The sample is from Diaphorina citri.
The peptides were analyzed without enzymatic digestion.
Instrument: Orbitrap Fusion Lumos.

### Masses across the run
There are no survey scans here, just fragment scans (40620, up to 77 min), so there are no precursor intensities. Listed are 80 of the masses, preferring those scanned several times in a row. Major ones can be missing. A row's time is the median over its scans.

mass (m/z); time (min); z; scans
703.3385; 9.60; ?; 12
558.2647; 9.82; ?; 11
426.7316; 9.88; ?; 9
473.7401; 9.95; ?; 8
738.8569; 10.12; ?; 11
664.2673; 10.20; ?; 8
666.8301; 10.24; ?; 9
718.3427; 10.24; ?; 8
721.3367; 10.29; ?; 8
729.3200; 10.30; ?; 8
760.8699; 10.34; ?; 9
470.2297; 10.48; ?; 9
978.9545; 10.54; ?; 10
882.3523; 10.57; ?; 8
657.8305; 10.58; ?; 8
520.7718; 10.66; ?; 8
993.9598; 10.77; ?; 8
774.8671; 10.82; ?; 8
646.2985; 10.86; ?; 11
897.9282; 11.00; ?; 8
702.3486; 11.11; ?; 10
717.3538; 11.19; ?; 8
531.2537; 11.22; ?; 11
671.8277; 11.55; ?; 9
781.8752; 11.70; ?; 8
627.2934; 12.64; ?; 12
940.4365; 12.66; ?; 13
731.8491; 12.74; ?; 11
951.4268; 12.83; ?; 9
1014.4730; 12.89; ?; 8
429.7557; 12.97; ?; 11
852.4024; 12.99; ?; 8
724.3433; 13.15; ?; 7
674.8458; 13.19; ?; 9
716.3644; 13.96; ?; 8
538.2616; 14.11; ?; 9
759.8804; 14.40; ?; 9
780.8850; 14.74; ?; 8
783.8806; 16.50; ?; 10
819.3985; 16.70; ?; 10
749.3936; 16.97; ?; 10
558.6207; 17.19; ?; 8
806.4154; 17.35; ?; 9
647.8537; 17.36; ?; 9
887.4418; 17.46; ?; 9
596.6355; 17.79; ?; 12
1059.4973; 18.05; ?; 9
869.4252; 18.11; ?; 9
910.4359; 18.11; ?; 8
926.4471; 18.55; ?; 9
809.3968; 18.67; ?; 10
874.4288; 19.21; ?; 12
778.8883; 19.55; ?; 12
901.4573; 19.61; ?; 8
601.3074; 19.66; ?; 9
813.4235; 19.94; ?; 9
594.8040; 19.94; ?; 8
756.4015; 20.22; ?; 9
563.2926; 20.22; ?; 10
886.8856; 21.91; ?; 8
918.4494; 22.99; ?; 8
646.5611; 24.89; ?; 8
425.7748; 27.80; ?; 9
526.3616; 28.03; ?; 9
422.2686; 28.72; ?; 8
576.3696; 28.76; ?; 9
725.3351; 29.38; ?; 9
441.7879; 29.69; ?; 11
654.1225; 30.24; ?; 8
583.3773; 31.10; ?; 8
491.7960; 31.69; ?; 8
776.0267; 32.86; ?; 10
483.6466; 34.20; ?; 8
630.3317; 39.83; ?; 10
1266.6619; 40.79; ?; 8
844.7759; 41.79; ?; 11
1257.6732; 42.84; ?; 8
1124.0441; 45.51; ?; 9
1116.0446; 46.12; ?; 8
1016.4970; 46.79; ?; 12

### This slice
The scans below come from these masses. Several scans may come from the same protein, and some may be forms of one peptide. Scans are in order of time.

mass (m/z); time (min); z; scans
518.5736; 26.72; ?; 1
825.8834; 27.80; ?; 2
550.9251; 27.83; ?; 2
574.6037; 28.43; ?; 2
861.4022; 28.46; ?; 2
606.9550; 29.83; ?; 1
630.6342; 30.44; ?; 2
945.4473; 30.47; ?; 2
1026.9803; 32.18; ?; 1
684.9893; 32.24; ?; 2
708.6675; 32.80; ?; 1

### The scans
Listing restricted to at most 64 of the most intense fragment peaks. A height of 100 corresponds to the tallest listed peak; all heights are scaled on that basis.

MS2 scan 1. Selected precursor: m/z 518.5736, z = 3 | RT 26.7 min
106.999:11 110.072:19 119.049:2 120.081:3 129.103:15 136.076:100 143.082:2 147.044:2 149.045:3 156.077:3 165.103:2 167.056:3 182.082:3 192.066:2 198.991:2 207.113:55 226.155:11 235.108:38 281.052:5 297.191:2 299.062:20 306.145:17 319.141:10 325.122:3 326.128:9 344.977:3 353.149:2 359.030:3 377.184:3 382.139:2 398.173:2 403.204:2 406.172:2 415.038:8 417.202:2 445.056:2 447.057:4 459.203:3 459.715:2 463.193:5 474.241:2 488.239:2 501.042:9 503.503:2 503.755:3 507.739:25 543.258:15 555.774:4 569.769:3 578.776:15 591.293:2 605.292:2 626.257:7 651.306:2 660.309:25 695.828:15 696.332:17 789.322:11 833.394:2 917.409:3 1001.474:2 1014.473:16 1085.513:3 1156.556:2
Interpreted peaks: 110.07 H immonium | 136.08 Y immonium | 143.08 internal AA | 182.08 y1 | 207.11 a2 | 226.16 internal PK | 235.11 b2 | 297.19 internal APK | 306.15 internal AYA | 319.14 y2 | 377.18 internal AYAA | 398.17 b3 | 406.17 y3 | 463.19 y4 | 507.74 y8 2+ | 543.26 y9 2+ | 569.77 y10-H2O 2+ | 578.78 y10 2+ | 626.26 y5 | 651.31 y11-H2O 2+ | 660.31 y11 2+ | 695.83 y12 2+ | 696.33 y12 2+ 13C | 789.32 y6 | 917.41 y7 | 1014.47 y8 | 1085.51 y9 | 1156.56 y10
Possible peptides:
- YAYAAPKYYGSHY | 99%
From: RNA-binding protein 14-like (LOC103514029, A0A3Q0J847)

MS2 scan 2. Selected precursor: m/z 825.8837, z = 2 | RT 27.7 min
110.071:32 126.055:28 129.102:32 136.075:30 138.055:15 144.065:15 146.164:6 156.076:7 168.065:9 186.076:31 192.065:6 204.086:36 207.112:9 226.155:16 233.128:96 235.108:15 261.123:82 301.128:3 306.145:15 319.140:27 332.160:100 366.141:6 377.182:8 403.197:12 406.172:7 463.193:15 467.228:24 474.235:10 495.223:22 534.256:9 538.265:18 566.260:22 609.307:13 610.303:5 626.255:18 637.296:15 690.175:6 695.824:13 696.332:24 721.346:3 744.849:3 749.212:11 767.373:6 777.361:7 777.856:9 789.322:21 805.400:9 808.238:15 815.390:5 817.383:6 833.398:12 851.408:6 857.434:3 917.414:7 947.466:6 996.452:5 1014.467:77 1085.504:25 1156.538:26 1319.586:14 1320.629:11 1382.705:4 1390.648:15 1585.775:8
Relative to scan 1, the neutral mass is about 97.05 Da heavier. Shared peaks include that scan's y4, y5, y6, y7, y8, y9, y10 and y12 2+. Moved by the same mass: scan 1's b2 to 332.16 (b3 here), b3 to 495.22 (b4 here).
Interpreted peaks: 110.07 H immonium | 136.08 Y immonium | 207.11 internal YA-CO | 226.16 internal PK | 233.13 a2 | 235.11 internal YA | 261.12 b2 | 301.13 y2-H2O | 306.15 internal AYA | 319.14 y2 | 332.16 b3 | 377.18 internal AYAA | 403.20 internal YAAP | 406.17 y3 | 463.19 y4 | 467.23 a4 | 495.22 b4 | 534.26 y9-H2O 2+ | 538.27 a5 | 566.26 b5 | 626.26 y5 | 637.30 b6 | 695.82 y12 2+ | 696.33 internal PKYYGS | 777.36 y13 2+ | 777.86 y13 2+ 13C | 789.32 y6 | 917.41 y7 | 996.45 y8-H2O | 1014.47 y8 | 1085.50 y9 | 1156.54 y10 | 1390.65 y12
Possible peptides:
- PYAYAAPKYYGSHY | 99%
From: RNA-binding protein 14-like (LOC103514029, A0A3Q0J847)

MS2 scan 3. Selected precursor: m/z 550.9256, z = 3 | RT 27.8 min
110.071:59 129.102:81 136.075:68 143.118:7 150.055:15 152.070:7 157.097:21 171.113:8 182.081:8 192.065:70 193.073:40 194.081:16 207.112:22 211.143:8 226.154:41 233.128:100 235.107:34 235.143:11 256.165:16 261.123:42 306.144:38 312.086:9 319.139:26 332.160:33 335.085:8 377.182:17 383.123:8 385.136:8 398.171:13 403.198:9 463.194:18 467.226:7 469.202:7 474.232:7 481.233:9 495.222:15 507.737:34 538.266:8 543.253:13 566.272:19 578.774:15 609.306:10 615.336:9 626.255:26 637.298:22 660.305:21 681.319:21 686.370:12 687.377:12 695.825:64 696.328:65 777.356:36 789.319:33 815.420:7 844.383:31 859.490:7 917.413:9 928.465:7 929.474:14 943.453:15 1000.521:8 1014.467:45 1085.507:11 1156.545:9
Same neutral mass as scan 2, in a different charge state and at about the same time. Shared peaks include scan 2's y5, y6, y7, y8, y9, y10, y12 2+ and y13 2+.
Interpreted peaks: 110.07 H immonium | 136.08 Y immonium | 182.08 y1 | 207.11 internal YA-CO | 226.15 internal PK | 233.13 a2 | 235.11 internal YA | 261.12 b2 | 306.14 internal AYA | 319.14 y2 | 332.16 b3 | 377.18 internal AYAA | 398.17 internal YAY | 403.20 internal YAAP | 463.19 y4 | 467.23 a4 | 495.22 b4 | 507.74 y8 2+ | 543.25 y9 2+ | 578.77 y10 2+ | 609.31 a6 | 626.26 y5 | 637.30 b6 | 660.31 y11 2+ | 695.83 y12 2+ | 696.33 y12 2+ 13C | 777.36 y13 2+ | 789.32 y6 | 917.41 y7 | 1014.47 y8 | 1085.51 y9 | 1156.55 y10
Possible peptides:
- PYAYAAPKYYGSHY | 99%
From: RNA-binding protein 14-like (LOC103514029, A0A3Q0J847)

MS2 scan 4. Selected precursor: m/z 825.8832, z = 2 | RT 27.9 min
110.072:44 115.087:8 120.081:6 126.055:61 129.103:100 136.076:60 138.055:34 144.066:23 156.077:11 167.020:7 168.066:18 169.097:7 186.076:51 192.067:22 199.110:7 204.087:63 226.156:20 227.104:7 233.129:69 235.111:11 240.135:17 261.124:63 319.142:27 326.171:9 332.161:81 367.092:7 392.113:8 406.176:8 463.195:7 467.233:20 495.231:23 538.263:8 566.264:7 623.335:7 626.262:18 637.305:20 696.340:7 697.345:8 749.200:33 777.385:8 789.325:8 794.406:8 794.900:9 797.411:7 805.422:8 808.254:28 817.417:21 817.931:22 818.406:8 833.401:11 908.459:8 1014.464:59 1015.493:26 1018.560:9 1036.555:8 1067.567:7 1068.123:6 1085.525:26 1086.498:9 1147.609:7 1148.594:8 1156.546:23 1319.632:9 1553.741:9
Same precursor as scan 2 and at about the same time. Shared peaks include that scan's y2, y3, y4, y5, y6, y8, y9 and y10.
Interpreted peaks: 110.07 H immonium | 136.08 Y immonium | 233.13 a2 | 240.14 internal AAP | 261.12 b2 | 319.14 y2 | 332.16 b3 | 406.18 y3 | 463.20 y4 | 467.23 a4 | 495.23 b4 | 566.26 b5 | 626.26 y5 | 637.31 b6 | 696.34 internal PKYYGS | 789.33 y6 | 1014.46 y8 | 1085.53 y9 | 1156.55 y10 | 1319.63 y11 | 1553.74 y13
Possible peptides:
- PYAYAAPKYYGSHY | 99%
From: RNA-binding protein 14-like (LOC103514029, A0A3Q0J847)

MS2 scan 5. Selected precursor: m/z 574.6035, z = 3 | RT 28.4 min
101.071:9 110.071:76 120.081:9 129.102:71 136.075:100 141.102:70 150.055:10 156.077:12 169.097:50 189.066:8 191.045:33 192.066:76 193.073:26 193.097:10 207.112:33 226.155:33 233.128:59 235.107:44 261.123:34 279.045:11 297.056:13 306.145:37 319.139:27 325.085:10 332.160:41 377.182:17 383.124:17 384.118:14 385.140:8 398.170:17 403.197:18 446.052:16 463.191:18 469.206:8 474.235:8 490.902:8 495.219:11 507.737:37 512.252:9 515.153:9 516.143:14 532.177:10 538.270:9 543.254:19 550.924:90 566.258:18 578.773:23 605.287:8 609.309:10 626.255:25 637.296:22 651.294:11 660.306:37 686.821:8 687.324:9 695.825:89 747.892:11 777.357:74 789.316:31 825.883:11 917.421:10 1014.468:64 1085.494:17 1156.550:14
Against scan 3, the neutral mass is about 71.03 Da heavier. Recurring here: scan 3's y8 2+, y9, y9 2+, y10, y10 2+, y11 2+, y12 2+ and y13 2+. Shifted by that mass: that scan's b2 to 332.16 (b3 here), b3 to 403.20 (b4 here), b4 to 566.26 (b5 here).
Interpreted peaks: 110.07 H immonium | 136.08 Y immonium | 141.10 a2 | 169.10 b2 | 207.11 internal YA-CO | 226.16 internal PK | 233.13 internal PY-CO | 235.11 internal YA | 261.12 internal PY | 306.15 internal AYA | 319.14 y2 | 332.16 b3 | 377.18 internal AYAA | 398.17 internal YAY | 403.20 b4 | 463.19 y4 | 469.21 internal YAYA | 507.74 y8 2+ | 512.25 internal KYYG | 543.25 y9 2+ | 550.92 y14 3+ | 566.26 b5 | 578.77 y10 2+ | 626.26 y5 | 637.30 b6 | 651.29 y11-H2O 2+ | 660.31 y11 2+ | 686.82 y12-H2O 2+ | 687.32 y12-H2O 2+ 13C | 695.83 y12 2+ | 777.36 y13 2+ | 789.32 y6 | 825.88 y14 2+ | 917.42 y7 | 1014.47 y8 | 1085.49 y9 | 1156.55 y10
Possible peptides:
- APYAYAAPKYYGSHY | 99%
From: RNA-binding protein 14-like (LOC103514029, A0A3Q0J847)

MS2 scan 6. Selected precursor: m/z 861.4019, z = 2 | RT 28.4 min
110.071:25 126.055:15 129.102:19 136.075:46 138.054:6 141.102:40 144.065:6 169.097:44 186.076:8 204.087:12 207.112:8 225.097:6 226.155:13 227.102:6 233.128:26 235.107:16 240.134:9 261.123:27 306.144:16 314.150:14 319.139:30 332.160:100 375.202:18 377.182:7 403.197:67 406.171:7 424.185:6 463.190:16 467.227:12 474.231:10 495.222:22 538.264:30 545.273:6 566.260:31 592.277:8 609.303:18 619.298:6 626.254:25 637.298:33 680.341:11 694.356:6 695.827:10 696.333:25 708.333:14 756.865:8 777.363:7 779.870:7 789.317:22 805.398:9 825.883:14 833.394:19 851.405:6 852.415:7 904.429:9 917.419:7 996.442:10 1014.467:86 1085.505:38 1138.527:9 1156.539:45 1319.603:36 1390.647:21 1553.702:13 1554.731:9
Same neutral mass as scan 5, in a different charge state and at about the same time. The peaks in common include scan 5's y6, y7, y8, y9, y10, y12 2+, y13 2+ and y14 2+.
Interpreted peaks: 110.07 H immonium | 136.08 Y immonium | 141.10 a2 | 169.10 b2 | 207.11 internal YA-CO | 225.10 internal SH | 226.16 internal PK | 233.13 internal PY-CO | 235.11 internal YA | 240.13 internal AAP | 261.12 internal PY | 306.14 internal AYA | 314.15 b3-H2O | 319.14 y2 | 332.16 b3 | 375.20 a4 | 377.18 internal AYAA | 403.20 b4 | 406.17 y3 | 463.19 y4 | 495.22 internal PYAY | 538.26 a5 | 566.26 b5 | 609.30 a6 | 626.25 y5 | 637.30 b6 | 680.34 a7 | 695.83 y12 2+ | 696.33 internal PKYYGS | 708.33 b7 | 777.36 y13 2+ | 789.32 y6 | 825.88 y14 2+ | 917.42 y7 | 1014.47 y8 | 1085.51 y9 | 1138.53 y10-H2O | 1156.54 y10 | 1319.60 y11 | 1390.65 y12 | 1553.70 y13
Possible peptides:
- APYAYAAPKYYGSHY | 99%
From: RNA-binding protein 14-like (LOC103514029, A0A3Q0J847)

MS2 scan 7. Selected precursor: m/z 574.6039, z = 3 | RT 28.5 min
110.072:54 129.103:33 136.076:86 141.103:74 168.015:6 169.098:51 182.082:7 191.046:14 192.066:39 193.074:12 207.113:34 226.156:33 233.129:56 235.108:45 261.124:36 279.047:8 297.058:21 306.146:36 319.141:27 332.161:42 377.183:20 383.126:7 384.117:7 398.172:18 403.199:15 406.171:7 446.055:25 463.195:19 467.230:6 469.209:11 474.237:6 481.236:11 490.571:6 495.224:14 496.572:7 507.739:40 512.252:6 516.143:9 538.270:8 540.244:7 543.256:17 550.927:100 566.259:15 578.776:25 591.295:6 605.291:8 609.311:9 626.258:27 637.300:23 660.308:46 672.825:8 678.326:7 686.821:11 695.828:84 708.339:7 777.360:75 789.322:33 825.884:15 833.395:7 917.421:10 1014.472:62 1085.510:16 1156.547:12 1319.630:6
Same neutral mass as scan 6, in a different charge state and at about the same time. Recurring here: scan 6's y6, y7, y8, y9, y10, y12 2+, y13 2+ and y14 2+.
Interpreted peaks: 110.07 H immonium | 136.08 Y immonium | 141.10 a2 | 169.10 b2 | 182.08 y1 | 207.11 internal YA-CO | 226.16 internal PK | 233.13 internal PY-CO | 235.11 internal YA | 261.12 internal PY | 306.15 internal AYA | 319.14 y2 | 332.16 b3 | 377.18 internal AYAA | 398.17 internal YAY | 403.20 b4 | 406.17 y3 | 463.20 y4 | 469.21 internal YAYA | 495.22 internal PYAY | 507.74 y8 2+ | 512.25 internal KYYG | 538.27 a5 | 543.26 y9 2+ | 550.93 y14 3+ | 566.26 b5 | 578.78 y10 2+ | 626.26 y5 | 637.30 b6 | 660.31 y11 2+ | 686.82 y12-H2O 2+ | 695.83 y12 2+ | 708.34 b7 | 777.36 y13 2+ | 789.32 y6 | 825.88 y14 2+ | 917.42 y7 | 1014.47 y8 | 1085.51 y9 | 1156.55 y10
Possible peptides:
- APYAYAAPKYYGSHY | 99%
From: RNA-binding protein 14-like (LOC103514029, A0A3Q0J847)

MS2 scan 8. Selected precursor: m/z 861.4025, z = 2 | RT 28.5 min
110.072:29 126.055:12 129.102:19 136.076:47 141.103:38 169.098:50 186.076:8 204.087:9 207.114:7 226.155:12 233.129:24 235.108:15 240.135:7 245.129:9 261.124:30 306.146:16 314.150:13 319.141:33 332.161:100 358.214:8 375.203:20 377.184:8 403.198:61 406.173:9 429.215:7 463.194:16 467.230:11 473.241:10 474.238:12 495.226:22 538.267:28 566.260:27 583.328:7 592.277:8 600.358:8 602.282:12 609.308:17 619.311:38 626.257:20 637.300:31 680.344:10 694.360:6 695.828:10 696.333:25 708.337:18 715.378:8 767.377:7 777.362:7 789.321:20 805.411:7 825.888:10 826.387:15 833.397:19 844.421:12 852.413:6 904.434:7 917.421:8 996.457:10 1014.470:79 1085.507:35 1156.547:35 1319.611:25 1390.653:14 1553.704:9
Same neutral mass as scan 7, in a different charge state and at about the same time. Recurring here: that scan's y6, y7, y8, y9, y10, y12 2+, y13 2+ and y14 2+.
Interpreted peaks: 110.07 H immonium | 136.08 Y immonium | 141.10 a2 | 169.10 b2 | 207.11 internal YA-CO | 226.16 internal PK | 233.13 internal PY-CO | 235.11 internal YA | 240.14 internal AAP | 261.12 internal PY | 306.15 internal AYA | 314.15 b3-H2O | 319.14 y2 | 332.16 b3 | 375.20 a4 | 377.18 internal AYAA | 403.20 b4 | 406.17 y3 | 463.19 y4 | 495.23 internal PYAY | 538.27 a5 | 566.26 b5 | 609.31 a6 | 626.26 y5 | 637.30 b6 | 680.34 a7 | 695.83 y12 2+ | 696.33 internal PKYYGS | 708.34 b7 | 777.36 y13 2+ | 789.32 y6 | 825.89 y14 2+ | 826.39 y14 2+ 13C | 917.42 y7 | 996.46 y8-H2O | 1014.47 y8 | 1085.51 y9 | 1156.55 y10 | 1319.61 y11 | 1390.65 y12 | 1553.70 y13
Possible peptides:
- APYAYAAPKYYGSHY | 99%
From: RNA-binding protein 14-like (LOC103514029, A0A3Q0J847)

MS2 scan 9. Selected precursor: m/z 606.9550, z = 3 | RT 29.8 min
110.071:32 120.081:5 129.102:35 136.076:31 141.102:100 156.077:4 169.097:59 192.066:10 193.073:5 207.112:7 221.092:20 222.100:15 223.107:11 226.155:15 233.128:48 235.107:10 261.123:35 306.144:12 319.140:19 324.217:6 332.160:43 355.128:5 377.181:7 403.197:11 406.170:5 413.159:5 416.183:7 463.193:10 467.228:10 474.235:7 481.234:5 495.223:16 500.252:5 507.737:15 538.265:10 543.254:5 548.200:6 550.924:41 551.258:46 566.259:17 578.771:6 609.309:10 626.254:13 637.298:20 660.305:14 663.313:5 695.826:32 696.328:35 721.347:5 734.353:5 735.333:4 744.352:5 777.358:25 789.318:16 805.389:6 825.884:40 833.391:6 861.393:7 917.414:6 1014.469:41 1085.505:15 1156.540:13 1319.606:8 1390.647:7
Relative to scan 8, this peptide measures about 97.05 Da heavier. The peaks in common include that scan's y8, y9, y10, y11, y12, y12 2+, y13 2+ and y14 2+. Moved by the same mass: scan 8's b4 to 500.25 (b5 here), b5 to 663.31 (b6 here), b6 to 734.35 (b7 here), b7 to 805.39 (b8 here).
Interpreted peaks: 110.07 H immonium | 136.08 Y immonium | 141.10 a2 | 169.10 b2 | 207.11 internal YA-CO | 221.09 internal YG | 226.16 internal PK | 233.13 internal PY-CO | 235.11 internal YA | 261.12 internal PY | 306.14 internal AYA | 319.14 y2 | 332.16 internal APY | 377.18 internal AYAA | 403.20 internal APYA | 406.17 y3 | 463.19 y4 | 495.22 internal PYAY | 500.25 b5 | 507.74 y8 2+ | 543.25 y9 2+ | 550.92 y14 3+ | 551.26 y14 3+ 13C | 566.26 internal PYAYA | 578.77 y10 2+ | 626.25 y5 | 637.30 internal PYAYAA | 660.31 y11 2+ | 663.31 b6 | 695.83 y12 2+ | 696.33 y12 2+ 13C | 734.35 b7 | 777.36 y13 2+ | 789.32 y6 | 805.39 b8 | 825.88 y14 2+ | 861.39 y15 2+ | 917.41 y7 | 1014.47 y8 | 1085.51 y9 | 1156.54 y10 | 1319.61 y11 | 1390.65 y12
Possible peptides:
- PAPYAYAAPKYYGSHY | 99%
From: RNA-binding protein 14-like (LOC103514029, A0A3Q0J847)

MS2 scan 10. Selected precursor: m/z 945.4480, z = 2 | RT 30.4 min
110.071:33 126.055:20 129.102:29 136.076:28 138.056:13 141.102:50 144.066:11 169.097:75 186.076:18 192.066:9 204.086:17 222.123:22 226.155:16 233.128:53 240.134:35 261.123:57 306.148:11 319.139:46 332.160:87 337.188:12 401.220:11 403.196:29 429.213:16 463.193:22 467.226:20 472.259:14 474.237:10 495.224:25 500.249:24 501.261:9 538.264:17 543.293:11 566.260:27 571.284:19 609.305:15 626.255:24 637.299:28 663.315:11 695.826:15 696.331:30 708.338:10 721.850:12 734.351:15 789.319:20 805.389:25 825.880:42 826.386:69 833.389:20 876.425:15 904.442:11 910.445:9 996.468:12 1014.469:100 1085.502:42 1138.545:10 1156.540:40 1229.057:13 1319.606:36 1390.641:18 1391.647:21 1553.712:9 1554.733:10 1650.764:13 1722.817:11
Against scan 9, the neutral mass is about 71.04 Da heavier. The peaks in common include that scan's y6, y8, y9, y10, y11, y12, y12 2+ and y14 2+. Moved by the same mass: that scan's b2 to 240.13 (b3 here), b5 to 571.28 (b6 here), b6 to 734.35 (b7 here), b7 to 805.39 (b8 here), b8 to 876.43 (b9 here).
Interpreted peaks: 110.07 H immonium | 136.08 Y immonium | 141.10 a2 | 169.10 b2 | 222.12 b3-H2O | 226.16 internal PK | 233.13 internal PY-CO | 240.13 b3 | 261.12 internal PY | 319.14 y2 | 332.16 internal APY | 337.19 b4 | 403.20 internal APYA | 429.21 internal PAPY | 463.19 y4 | 495.22 internal PYAY | 500.25 b5 | 543.29 a6 | 566.26 internal PYAYA | 571.28 b6 | 609.31 internal PKYYG | 626.26 y5 | 637.30 internal PYAYAA | 663.32 internal PAPYAY | 695.83 y12 2+ | 696.33 internal PKYYGS | 734.35 b7 | 789.32 y6 | 805.39 b8 | 825.88 y14 2+ | 826.39 y14 2+ 13C | 876.43 b9 | 1014.47 y8 | 1085.50 y9 | 1156.54 y10 | 1319.61 y11 | 1390.64 y12 | 1391.65 y12 13C | 1553.71 y13 | 1554.73 b15-NH3 | 1650.76 y14
Possible peptides:
- APAPYAYAAPKYYGSHY | 99%
From: RNA-binding protein 14-like (LOC103514029, A0A3Q0J847)

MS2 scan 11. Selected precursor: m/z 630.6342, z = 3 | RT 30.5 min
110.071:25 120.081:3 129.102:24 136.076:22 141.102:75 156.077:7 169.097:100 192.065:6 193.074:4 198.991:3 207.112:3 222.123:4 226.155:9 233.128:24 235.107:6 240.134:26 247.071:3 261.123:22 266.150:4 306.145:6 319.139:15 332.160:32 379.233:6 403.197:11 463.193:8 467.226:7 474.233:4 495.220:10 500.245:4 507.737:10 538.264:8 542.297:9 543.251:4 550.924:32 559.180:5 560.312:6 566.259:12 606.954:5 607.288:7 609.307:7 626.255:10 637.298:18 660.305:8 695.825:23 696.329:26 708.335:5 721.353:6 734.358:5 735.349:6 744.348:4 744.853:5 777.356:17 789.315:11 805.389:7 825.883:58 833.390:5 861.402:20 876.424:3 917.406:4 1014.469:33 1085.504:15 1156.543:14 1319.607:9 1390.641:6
The same neutral mass as scan 10, in a different charge state and at about the same time. The peaks in common include scan 10's y6, y8, y9, y10, y11, y12, y12 2+ and y14 2+.
Interpreted peaks: 110.07 H immonium | 136.08 Y immonium | 141.10 a2 | 169.10 b2 | 207.11 internal YA-CO | 222.12 b3-H2O | 226.16 internal PK | 233.13 internal PY-CO | 235.11 internal YA | 240.13 b3 | 261.12 internal PY | 266.15 internal PAP | 306.15 internal AYA | 319.14 y2 | 332.16 internal APY | 403.20 internal APYA | 463.19 y4 | 495.22 internal PYAY | 500.25 b5 | 507.74 y8 2+ | 543.25 y9 2+ | 550.92 y14 3+ | 566.26 internal PYAYA | 606.95 y16 3+ | 607.29 y16 3+ 13C | 609.31 internal PKYYG | 626.26 y5 | 637.30 internal PYAYAA | 660.31 y11 2+ | 695.83 y12 2+ | 696.33 y12 2+ 13C | 777.36 y13 2+ | 789.32 y6 | 805.39 b8 | 825.88 y14 2+ | 861.40 y15 2+ | 876.42 b9 | 917.41 y7 | 1014.47 y8 | 1085.50 y9 | 1156.54 y10 | 1319.61 y11 | 1390.64 y12
Possible peptides:
- APAPYAYAAPKYYGSHY | 99%
From: RNA-binding protein 14-like (LOC103514029, A0A3Q0J847)

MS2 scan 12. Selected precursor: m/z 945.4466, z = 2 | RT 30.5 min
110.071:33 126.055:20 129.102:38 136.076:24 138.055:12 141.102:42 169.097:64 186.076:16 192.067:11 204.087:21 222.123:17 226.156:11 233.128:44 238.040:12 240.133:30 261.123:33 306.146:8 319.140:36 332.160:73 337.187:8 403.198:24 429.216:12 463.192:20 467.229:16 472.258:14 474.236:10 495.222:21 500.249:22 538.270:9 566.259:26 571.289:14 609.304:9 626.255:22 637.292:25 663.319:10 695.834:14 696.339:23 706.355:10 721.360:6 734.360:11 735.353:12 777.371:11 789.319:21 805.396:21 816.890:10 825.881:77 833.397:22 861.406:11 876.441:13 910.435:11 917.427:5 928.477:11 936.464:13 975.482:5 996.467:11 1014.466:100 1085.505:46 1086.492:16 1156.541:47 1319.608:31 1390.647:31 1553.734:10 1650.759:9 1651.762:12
The same neutral mass as scan 11, at another charge and at about the same time. Recurring here: scan 11's y9, y10, y11, y12, y12 2+, y13 2+, y14 2+ and y15 2+.
Interpreted peaks: 110.07 H immonium | 136.08 Y immonium | 141.10 a2 | 169.10 b2 | 222.12 b3-H2O | 226.16 internal PK | 233.13 internal PY-CO | 240.13 b3 | 261.12 internal PY | 306.15 internal AYA | 319.14 y2 | 332.16 internal APY | 337.19 b4 | 403.20 internal APYA | 429.22 internal PAPY | 463.19 y4 | 472.26 a5 | 495.22 internal PYAY | 500.25 b5 | 566.26 internal PYAYA | 571.29 b6 | 609.30 internal PKYYG | 626.26 y5 | 695.83 y12 2+ | 696.34 internal PKYYGS | 706.36 a7 | 734.36 b7 | 777.37 y13 2+ | 789.32 y6 | 805.40 b8 | 816.89 y14-H2O 2+ | 825.88 y14 2+ | 861.41 y15 2+ | 876.44 b9 | 917.43 y7 | 996.47 y8-H2O | 1014.47 y8 | 1085.51 y9 | 1156.54 y10 | 1319.61 y11 | 1390.65 y12 | 1553.73 y13 | 1650.76 y14 | 1651.76 y14 13C
Possible peptides:
- APAPYAYAAPKYYGSHY | 99%
From: RNA-binding protein 14-like (LOC103514029, A0A3Q0J847)

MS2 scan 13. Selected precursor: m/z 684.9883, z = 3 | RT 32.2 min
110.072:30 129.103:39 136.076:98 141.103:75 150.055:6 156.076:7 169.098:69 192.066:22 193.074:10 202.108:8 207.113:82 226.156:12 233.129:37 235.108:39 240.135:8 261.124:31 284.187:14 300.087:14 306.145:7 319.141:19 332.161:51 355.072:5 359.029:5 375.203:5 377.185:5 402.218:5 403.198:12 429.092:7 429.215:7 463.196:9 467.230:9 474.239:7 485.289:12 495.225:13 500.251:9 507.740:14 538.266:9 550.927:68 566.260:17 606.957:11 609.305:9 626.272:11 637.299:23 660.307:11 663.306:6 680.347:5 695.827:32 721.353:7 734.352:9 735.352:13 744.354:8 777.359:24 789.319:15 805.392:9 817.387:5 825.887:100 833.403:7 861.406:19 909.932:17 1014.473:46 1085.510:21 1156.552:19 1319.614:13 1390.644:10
Compared with scan 10, the neutral mass is about 163.06 Da heavier. The peaks in common include scan 10's y6, y8, y9, y10, y11, y12, y12 2+ and y14 2+. Moved by the same mass: scan 10's b2 to 332.16 (b3 here), b3 to 403.20 (b4 here), b4 to 500.25 (b5 here), b6 to 734.35 (b7 here).
Interpreted peaks: 110.07 H immonium | 136.08 Y immonium | 141.10 internal AP-CO | 169.10 internal AP | 207.11 a2 | 226.16 internal PK | 233.13 internal PY-CO | 235.11 b2 | 240.14 internal APA | 261.12 internal PY | 306.15 internal AYA | 319.14 y2 | 332.16 b3 | 375.20 a4 | 377.19 internal AYAA | 403.20 b4 | 429.22 internal PAPY | 463.20 y4 | 495.23 internal PYAY | 500.25 b5 | 507.74 y8 2+ | 566.26 internal PYAYA | 606.96 y16 3+ | 609.31 internal PKYYG | 637.30 internal PYAYAA | 660.31 y11 2+ | 695.83 y12 2+ | 734.35 b7 | 777.36 y13 2+ | 789.32 y6 | 825.89 y14 2+ | 861.41 y15 2+ | 909.93 y16 2+ | 1014.47 y8 | 1085.51 y9 | 1156.55 y10 | 1319.61 y11 | 1390.64 y12
Possible peptides:
- YAPAPYAYAAPKYYGSHY | 99%
From: RNA-binding protein 14-like (LOC103514029, A0A3Q0J847)

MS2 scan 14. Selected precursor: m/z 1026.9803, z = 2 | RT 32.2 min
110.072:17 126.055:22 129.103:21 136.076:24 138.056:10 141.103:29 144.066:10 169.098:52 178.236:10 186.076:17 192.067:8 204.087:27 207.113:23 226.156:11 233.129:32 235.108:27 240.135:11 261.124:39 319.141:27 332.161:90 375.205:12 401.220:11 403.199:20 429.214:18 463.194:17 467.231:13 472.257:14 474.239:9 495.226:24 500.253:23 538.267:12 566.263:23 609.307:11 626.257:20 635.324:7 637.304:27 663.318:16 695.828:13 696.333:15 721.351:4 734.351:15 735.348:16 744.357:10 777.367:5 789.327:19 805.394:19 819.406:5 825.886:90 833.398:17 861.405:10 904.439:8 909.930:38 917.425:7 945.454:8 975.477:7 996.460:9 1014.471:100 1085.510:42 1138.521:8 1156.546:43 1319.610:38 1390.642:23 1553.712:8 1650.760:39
The same neutral mass as scan 13, at another charge and at about the same time. Recurring here: scan 13's y10, y11, y12, y12 2+, y13 2+, y14 2+, y15 2+ and y16 2+.
Interpreted peaks: 110.07 H immonium | 136.08 Y immonium | 141.10 internal AP-CO | 169.10 internal AP | 207.11 a2 | 226.16 internal PK | 233.13 internal PY-CO | 235.11 b2 | 240.14 internal APA | 261.12 internal PY | 319.14 y2 | 332.16 b3 | 375.21 a4 | 403.20 b4 | 429.21 internal PAPY | 463.19 y4 | 472.26 a5 | 495.23 internal PYAY | 500.25 b5 | 566.26 internal PYAYA | 609.31 internal PKYYG | 626.26 y5 | 635.32 a6 | 637.30 internal PYAYAA | 663.32 b6 | 695.83 y12 2+ | 696.33 internal PKYYGS | 734.35 b7 | 777.37 y13 2+ | 789.33 y6 | 825.89 y14 2+ | 861.41 y15 2+ | 909.93 y16 2+ | 917.43 y7 | 945.45 y17 2+ | 996.46 y8-H2O | 1014.47 y8 | 1085.51 y9 | 1156.55 y10 | 1319.61 y11 | 1390.64 y12 | 1553.71 y13 | 1650.76 y14
Possible peptides:
- YAPAPYAYAAPKYYGSHY | 99%
From: RNA-binding protein 14-like (LOC103514029, A0A3Q0J847)

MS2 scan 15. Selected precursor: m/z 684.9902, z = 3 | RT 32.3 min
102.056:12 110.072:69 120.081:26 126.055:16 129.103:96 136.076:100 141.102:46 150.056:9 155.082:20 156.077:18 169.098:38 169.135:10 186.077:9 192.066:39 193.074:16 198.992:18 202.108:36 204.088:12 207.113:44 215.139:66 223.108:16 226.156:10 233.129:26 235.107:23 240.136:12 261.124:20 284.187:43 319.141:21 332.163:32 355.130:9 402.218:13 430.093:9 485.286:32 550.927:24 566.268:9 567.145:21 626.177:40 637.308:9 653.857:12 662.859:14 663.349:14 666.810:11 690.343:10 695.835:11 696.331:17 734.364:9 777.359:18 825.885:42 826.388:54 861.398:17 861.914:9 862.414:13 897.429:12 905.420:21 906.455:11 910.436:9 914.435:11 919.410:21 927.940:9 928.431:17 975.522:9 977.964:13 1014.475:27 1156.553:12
Same neutral mass as scan 14, in a different charge state and at about the same time. The peaks in common include scan 14's b7, y2, y8, y10, y12 2+, y13 2+, y14 2+ and y15 2+.
Interpreted peaks: 110.07 H immonium | 136.08 Y immonium | 207.11 a2 | 235.11 b2 | 240.14 internal APA | 319.14 y2 | 332.16 b3 | 566.27 internal PYAYA | 695.84 y12 2+ | 696.33 y12 2+ 13C | 734.36 b7 | 777.36 y13 2+ | 825.89 y14 2+ | 826.39 y14 2+ 13C | 861.40 y15 2+ | 897.43 b8 | 927.94 b17-NH3 2+ | 1014.48 y8 | 1156.55 y10
Possible peptides:
- YAPAPYAYAAPKYYGSHY | 99%
From: RNA-binding protein 14-like (LOC103514029, A0A3Q0J847)

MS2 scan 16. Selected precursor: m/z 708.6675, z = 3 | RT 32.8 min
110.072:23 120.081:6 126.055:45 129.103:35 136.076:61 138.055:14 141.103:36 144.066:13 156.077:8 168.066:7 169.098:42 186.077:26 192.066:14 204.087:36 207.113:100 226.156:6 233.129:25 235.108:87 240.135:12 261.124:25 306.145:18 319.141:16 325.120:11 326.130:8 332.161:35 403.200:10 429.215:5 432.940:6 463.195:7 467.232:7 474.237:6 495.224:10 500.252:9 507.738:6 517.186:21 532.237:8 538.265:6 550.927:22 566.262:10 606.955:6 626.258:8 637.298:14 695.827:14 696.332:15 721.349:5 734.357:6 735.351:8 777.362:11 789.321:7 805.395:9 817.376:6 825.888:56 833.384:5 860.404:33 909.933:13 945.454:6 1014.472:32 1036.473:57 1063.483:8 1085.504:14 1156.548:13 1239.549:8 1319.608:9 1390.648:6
Compared with scan 15, the neutral mass is about 71.03 Da heavier. Recurring here: scan 15's y2, y8, y10, y12 2+, y13 2+ and y14 2+. Moved by the same mass: scan 15's b2 to 306.15 (b3 here), b3 to 403.20 (b4 here), b7 to 805.40 (b8 here).
Interpreted peaks: 110.07 H immonium | 136.08 Y immonium | 141.10 internal AP-CO | 169.10 internal AP | 207.11 a2 | 226.16 internal PK | 233.13 internal PY-CO | 235.11 b2 | 240.14 internal APA | 261.12 internal PY | 306.15 b3 | 319.14 y2 | 332.16 internal YAP | 403.20 b4 | 429.22 internal PAPY | 463.20 y4 | 474.24 b5 | 495.22 internal PYAY | 500.25 internal PAPYA | 507.74 y8 2+ | 566.26 internal PYAYA | 606.96 y16 3+ | 626.26 y5 | 637.30 internal PYAYAA | 695.83 y12 2+ | 696.33 y12 2+ 13C | 734.36 b7 | 777.36 y13 2+ | 789.32 y6 | 805.40 b8 | 817.38 y14-NH3 2+ | 825.89 y14 2+ | 909.93 y16 2+ | 945.45 y17 2+ | 1014.47 y8 | 1085.50 y9 | 1156.55 y10 | 1319.61 y11 | 1390.65 y12
Possible peptides:
- AYAPAPYAYAAPKYYGSHY | 99%
From: RNA-binding protein 14-like (LOC103514029, A0A3Q0J847)

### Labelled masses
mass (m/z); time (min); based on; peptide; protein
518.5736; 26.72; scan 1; YAYAAPKYYGSHY; RNA-binding protein 14-like (A0A3Q0J847)
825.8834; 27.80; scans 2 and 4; PYAYAAPKYYGSHY; RNA-binding protein 14-like (A0A3Q0J847)
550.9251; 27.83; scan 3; PYAYAAPKYYGSHY; RNA-binding protein 14-like (A0A3Q0J847)
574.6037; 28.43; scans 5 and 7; APYAYAAPKYYGSHY; RNA-binding protein 14-like (A0A3Q0J847)
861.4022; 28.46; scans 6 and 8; APYAYAAPKYYGSHY; RNA-binding protein 14-like (A0A3Q0J847)
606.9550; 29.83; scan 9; PAPYAYAAPKYYGSHY; RNA-binding protein 14-like (A0A3Q0J847)
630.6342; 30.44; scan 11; APAPYAYAAPKYYGSHY; RNA-binding protein 14-like (A0A3Q0J847)
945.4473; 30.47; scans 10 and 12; APAPYAYAAPKYYGSHY; RNA-binding protein 14-like (A0A3Q0J847)
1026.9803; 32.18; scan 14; YAPAPYAYAAPKYYGSHY; RNA-binding protein 14-like (A0A3Q0J847)
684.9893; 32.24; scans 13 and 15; YAPAPYAYAAPKYYGSHY; RNA-binding protein 14-like (A0A3Q0J847)
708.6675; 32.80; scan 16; AYAPAPYAYAAPKYYGSHY; RNA-binding protein 14-like (A0A3Q0J847)

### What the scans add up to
- Scans 1, 2, 3, 4, 5, 6, 7, 8, 9, 10, 11, 12, 13, 14, 15 and 16: 7 peptides of RNA-binding protein 14-like (LOC103514029, A0A3Q0J847). These scans cover residues 549-567 of its 567 residues.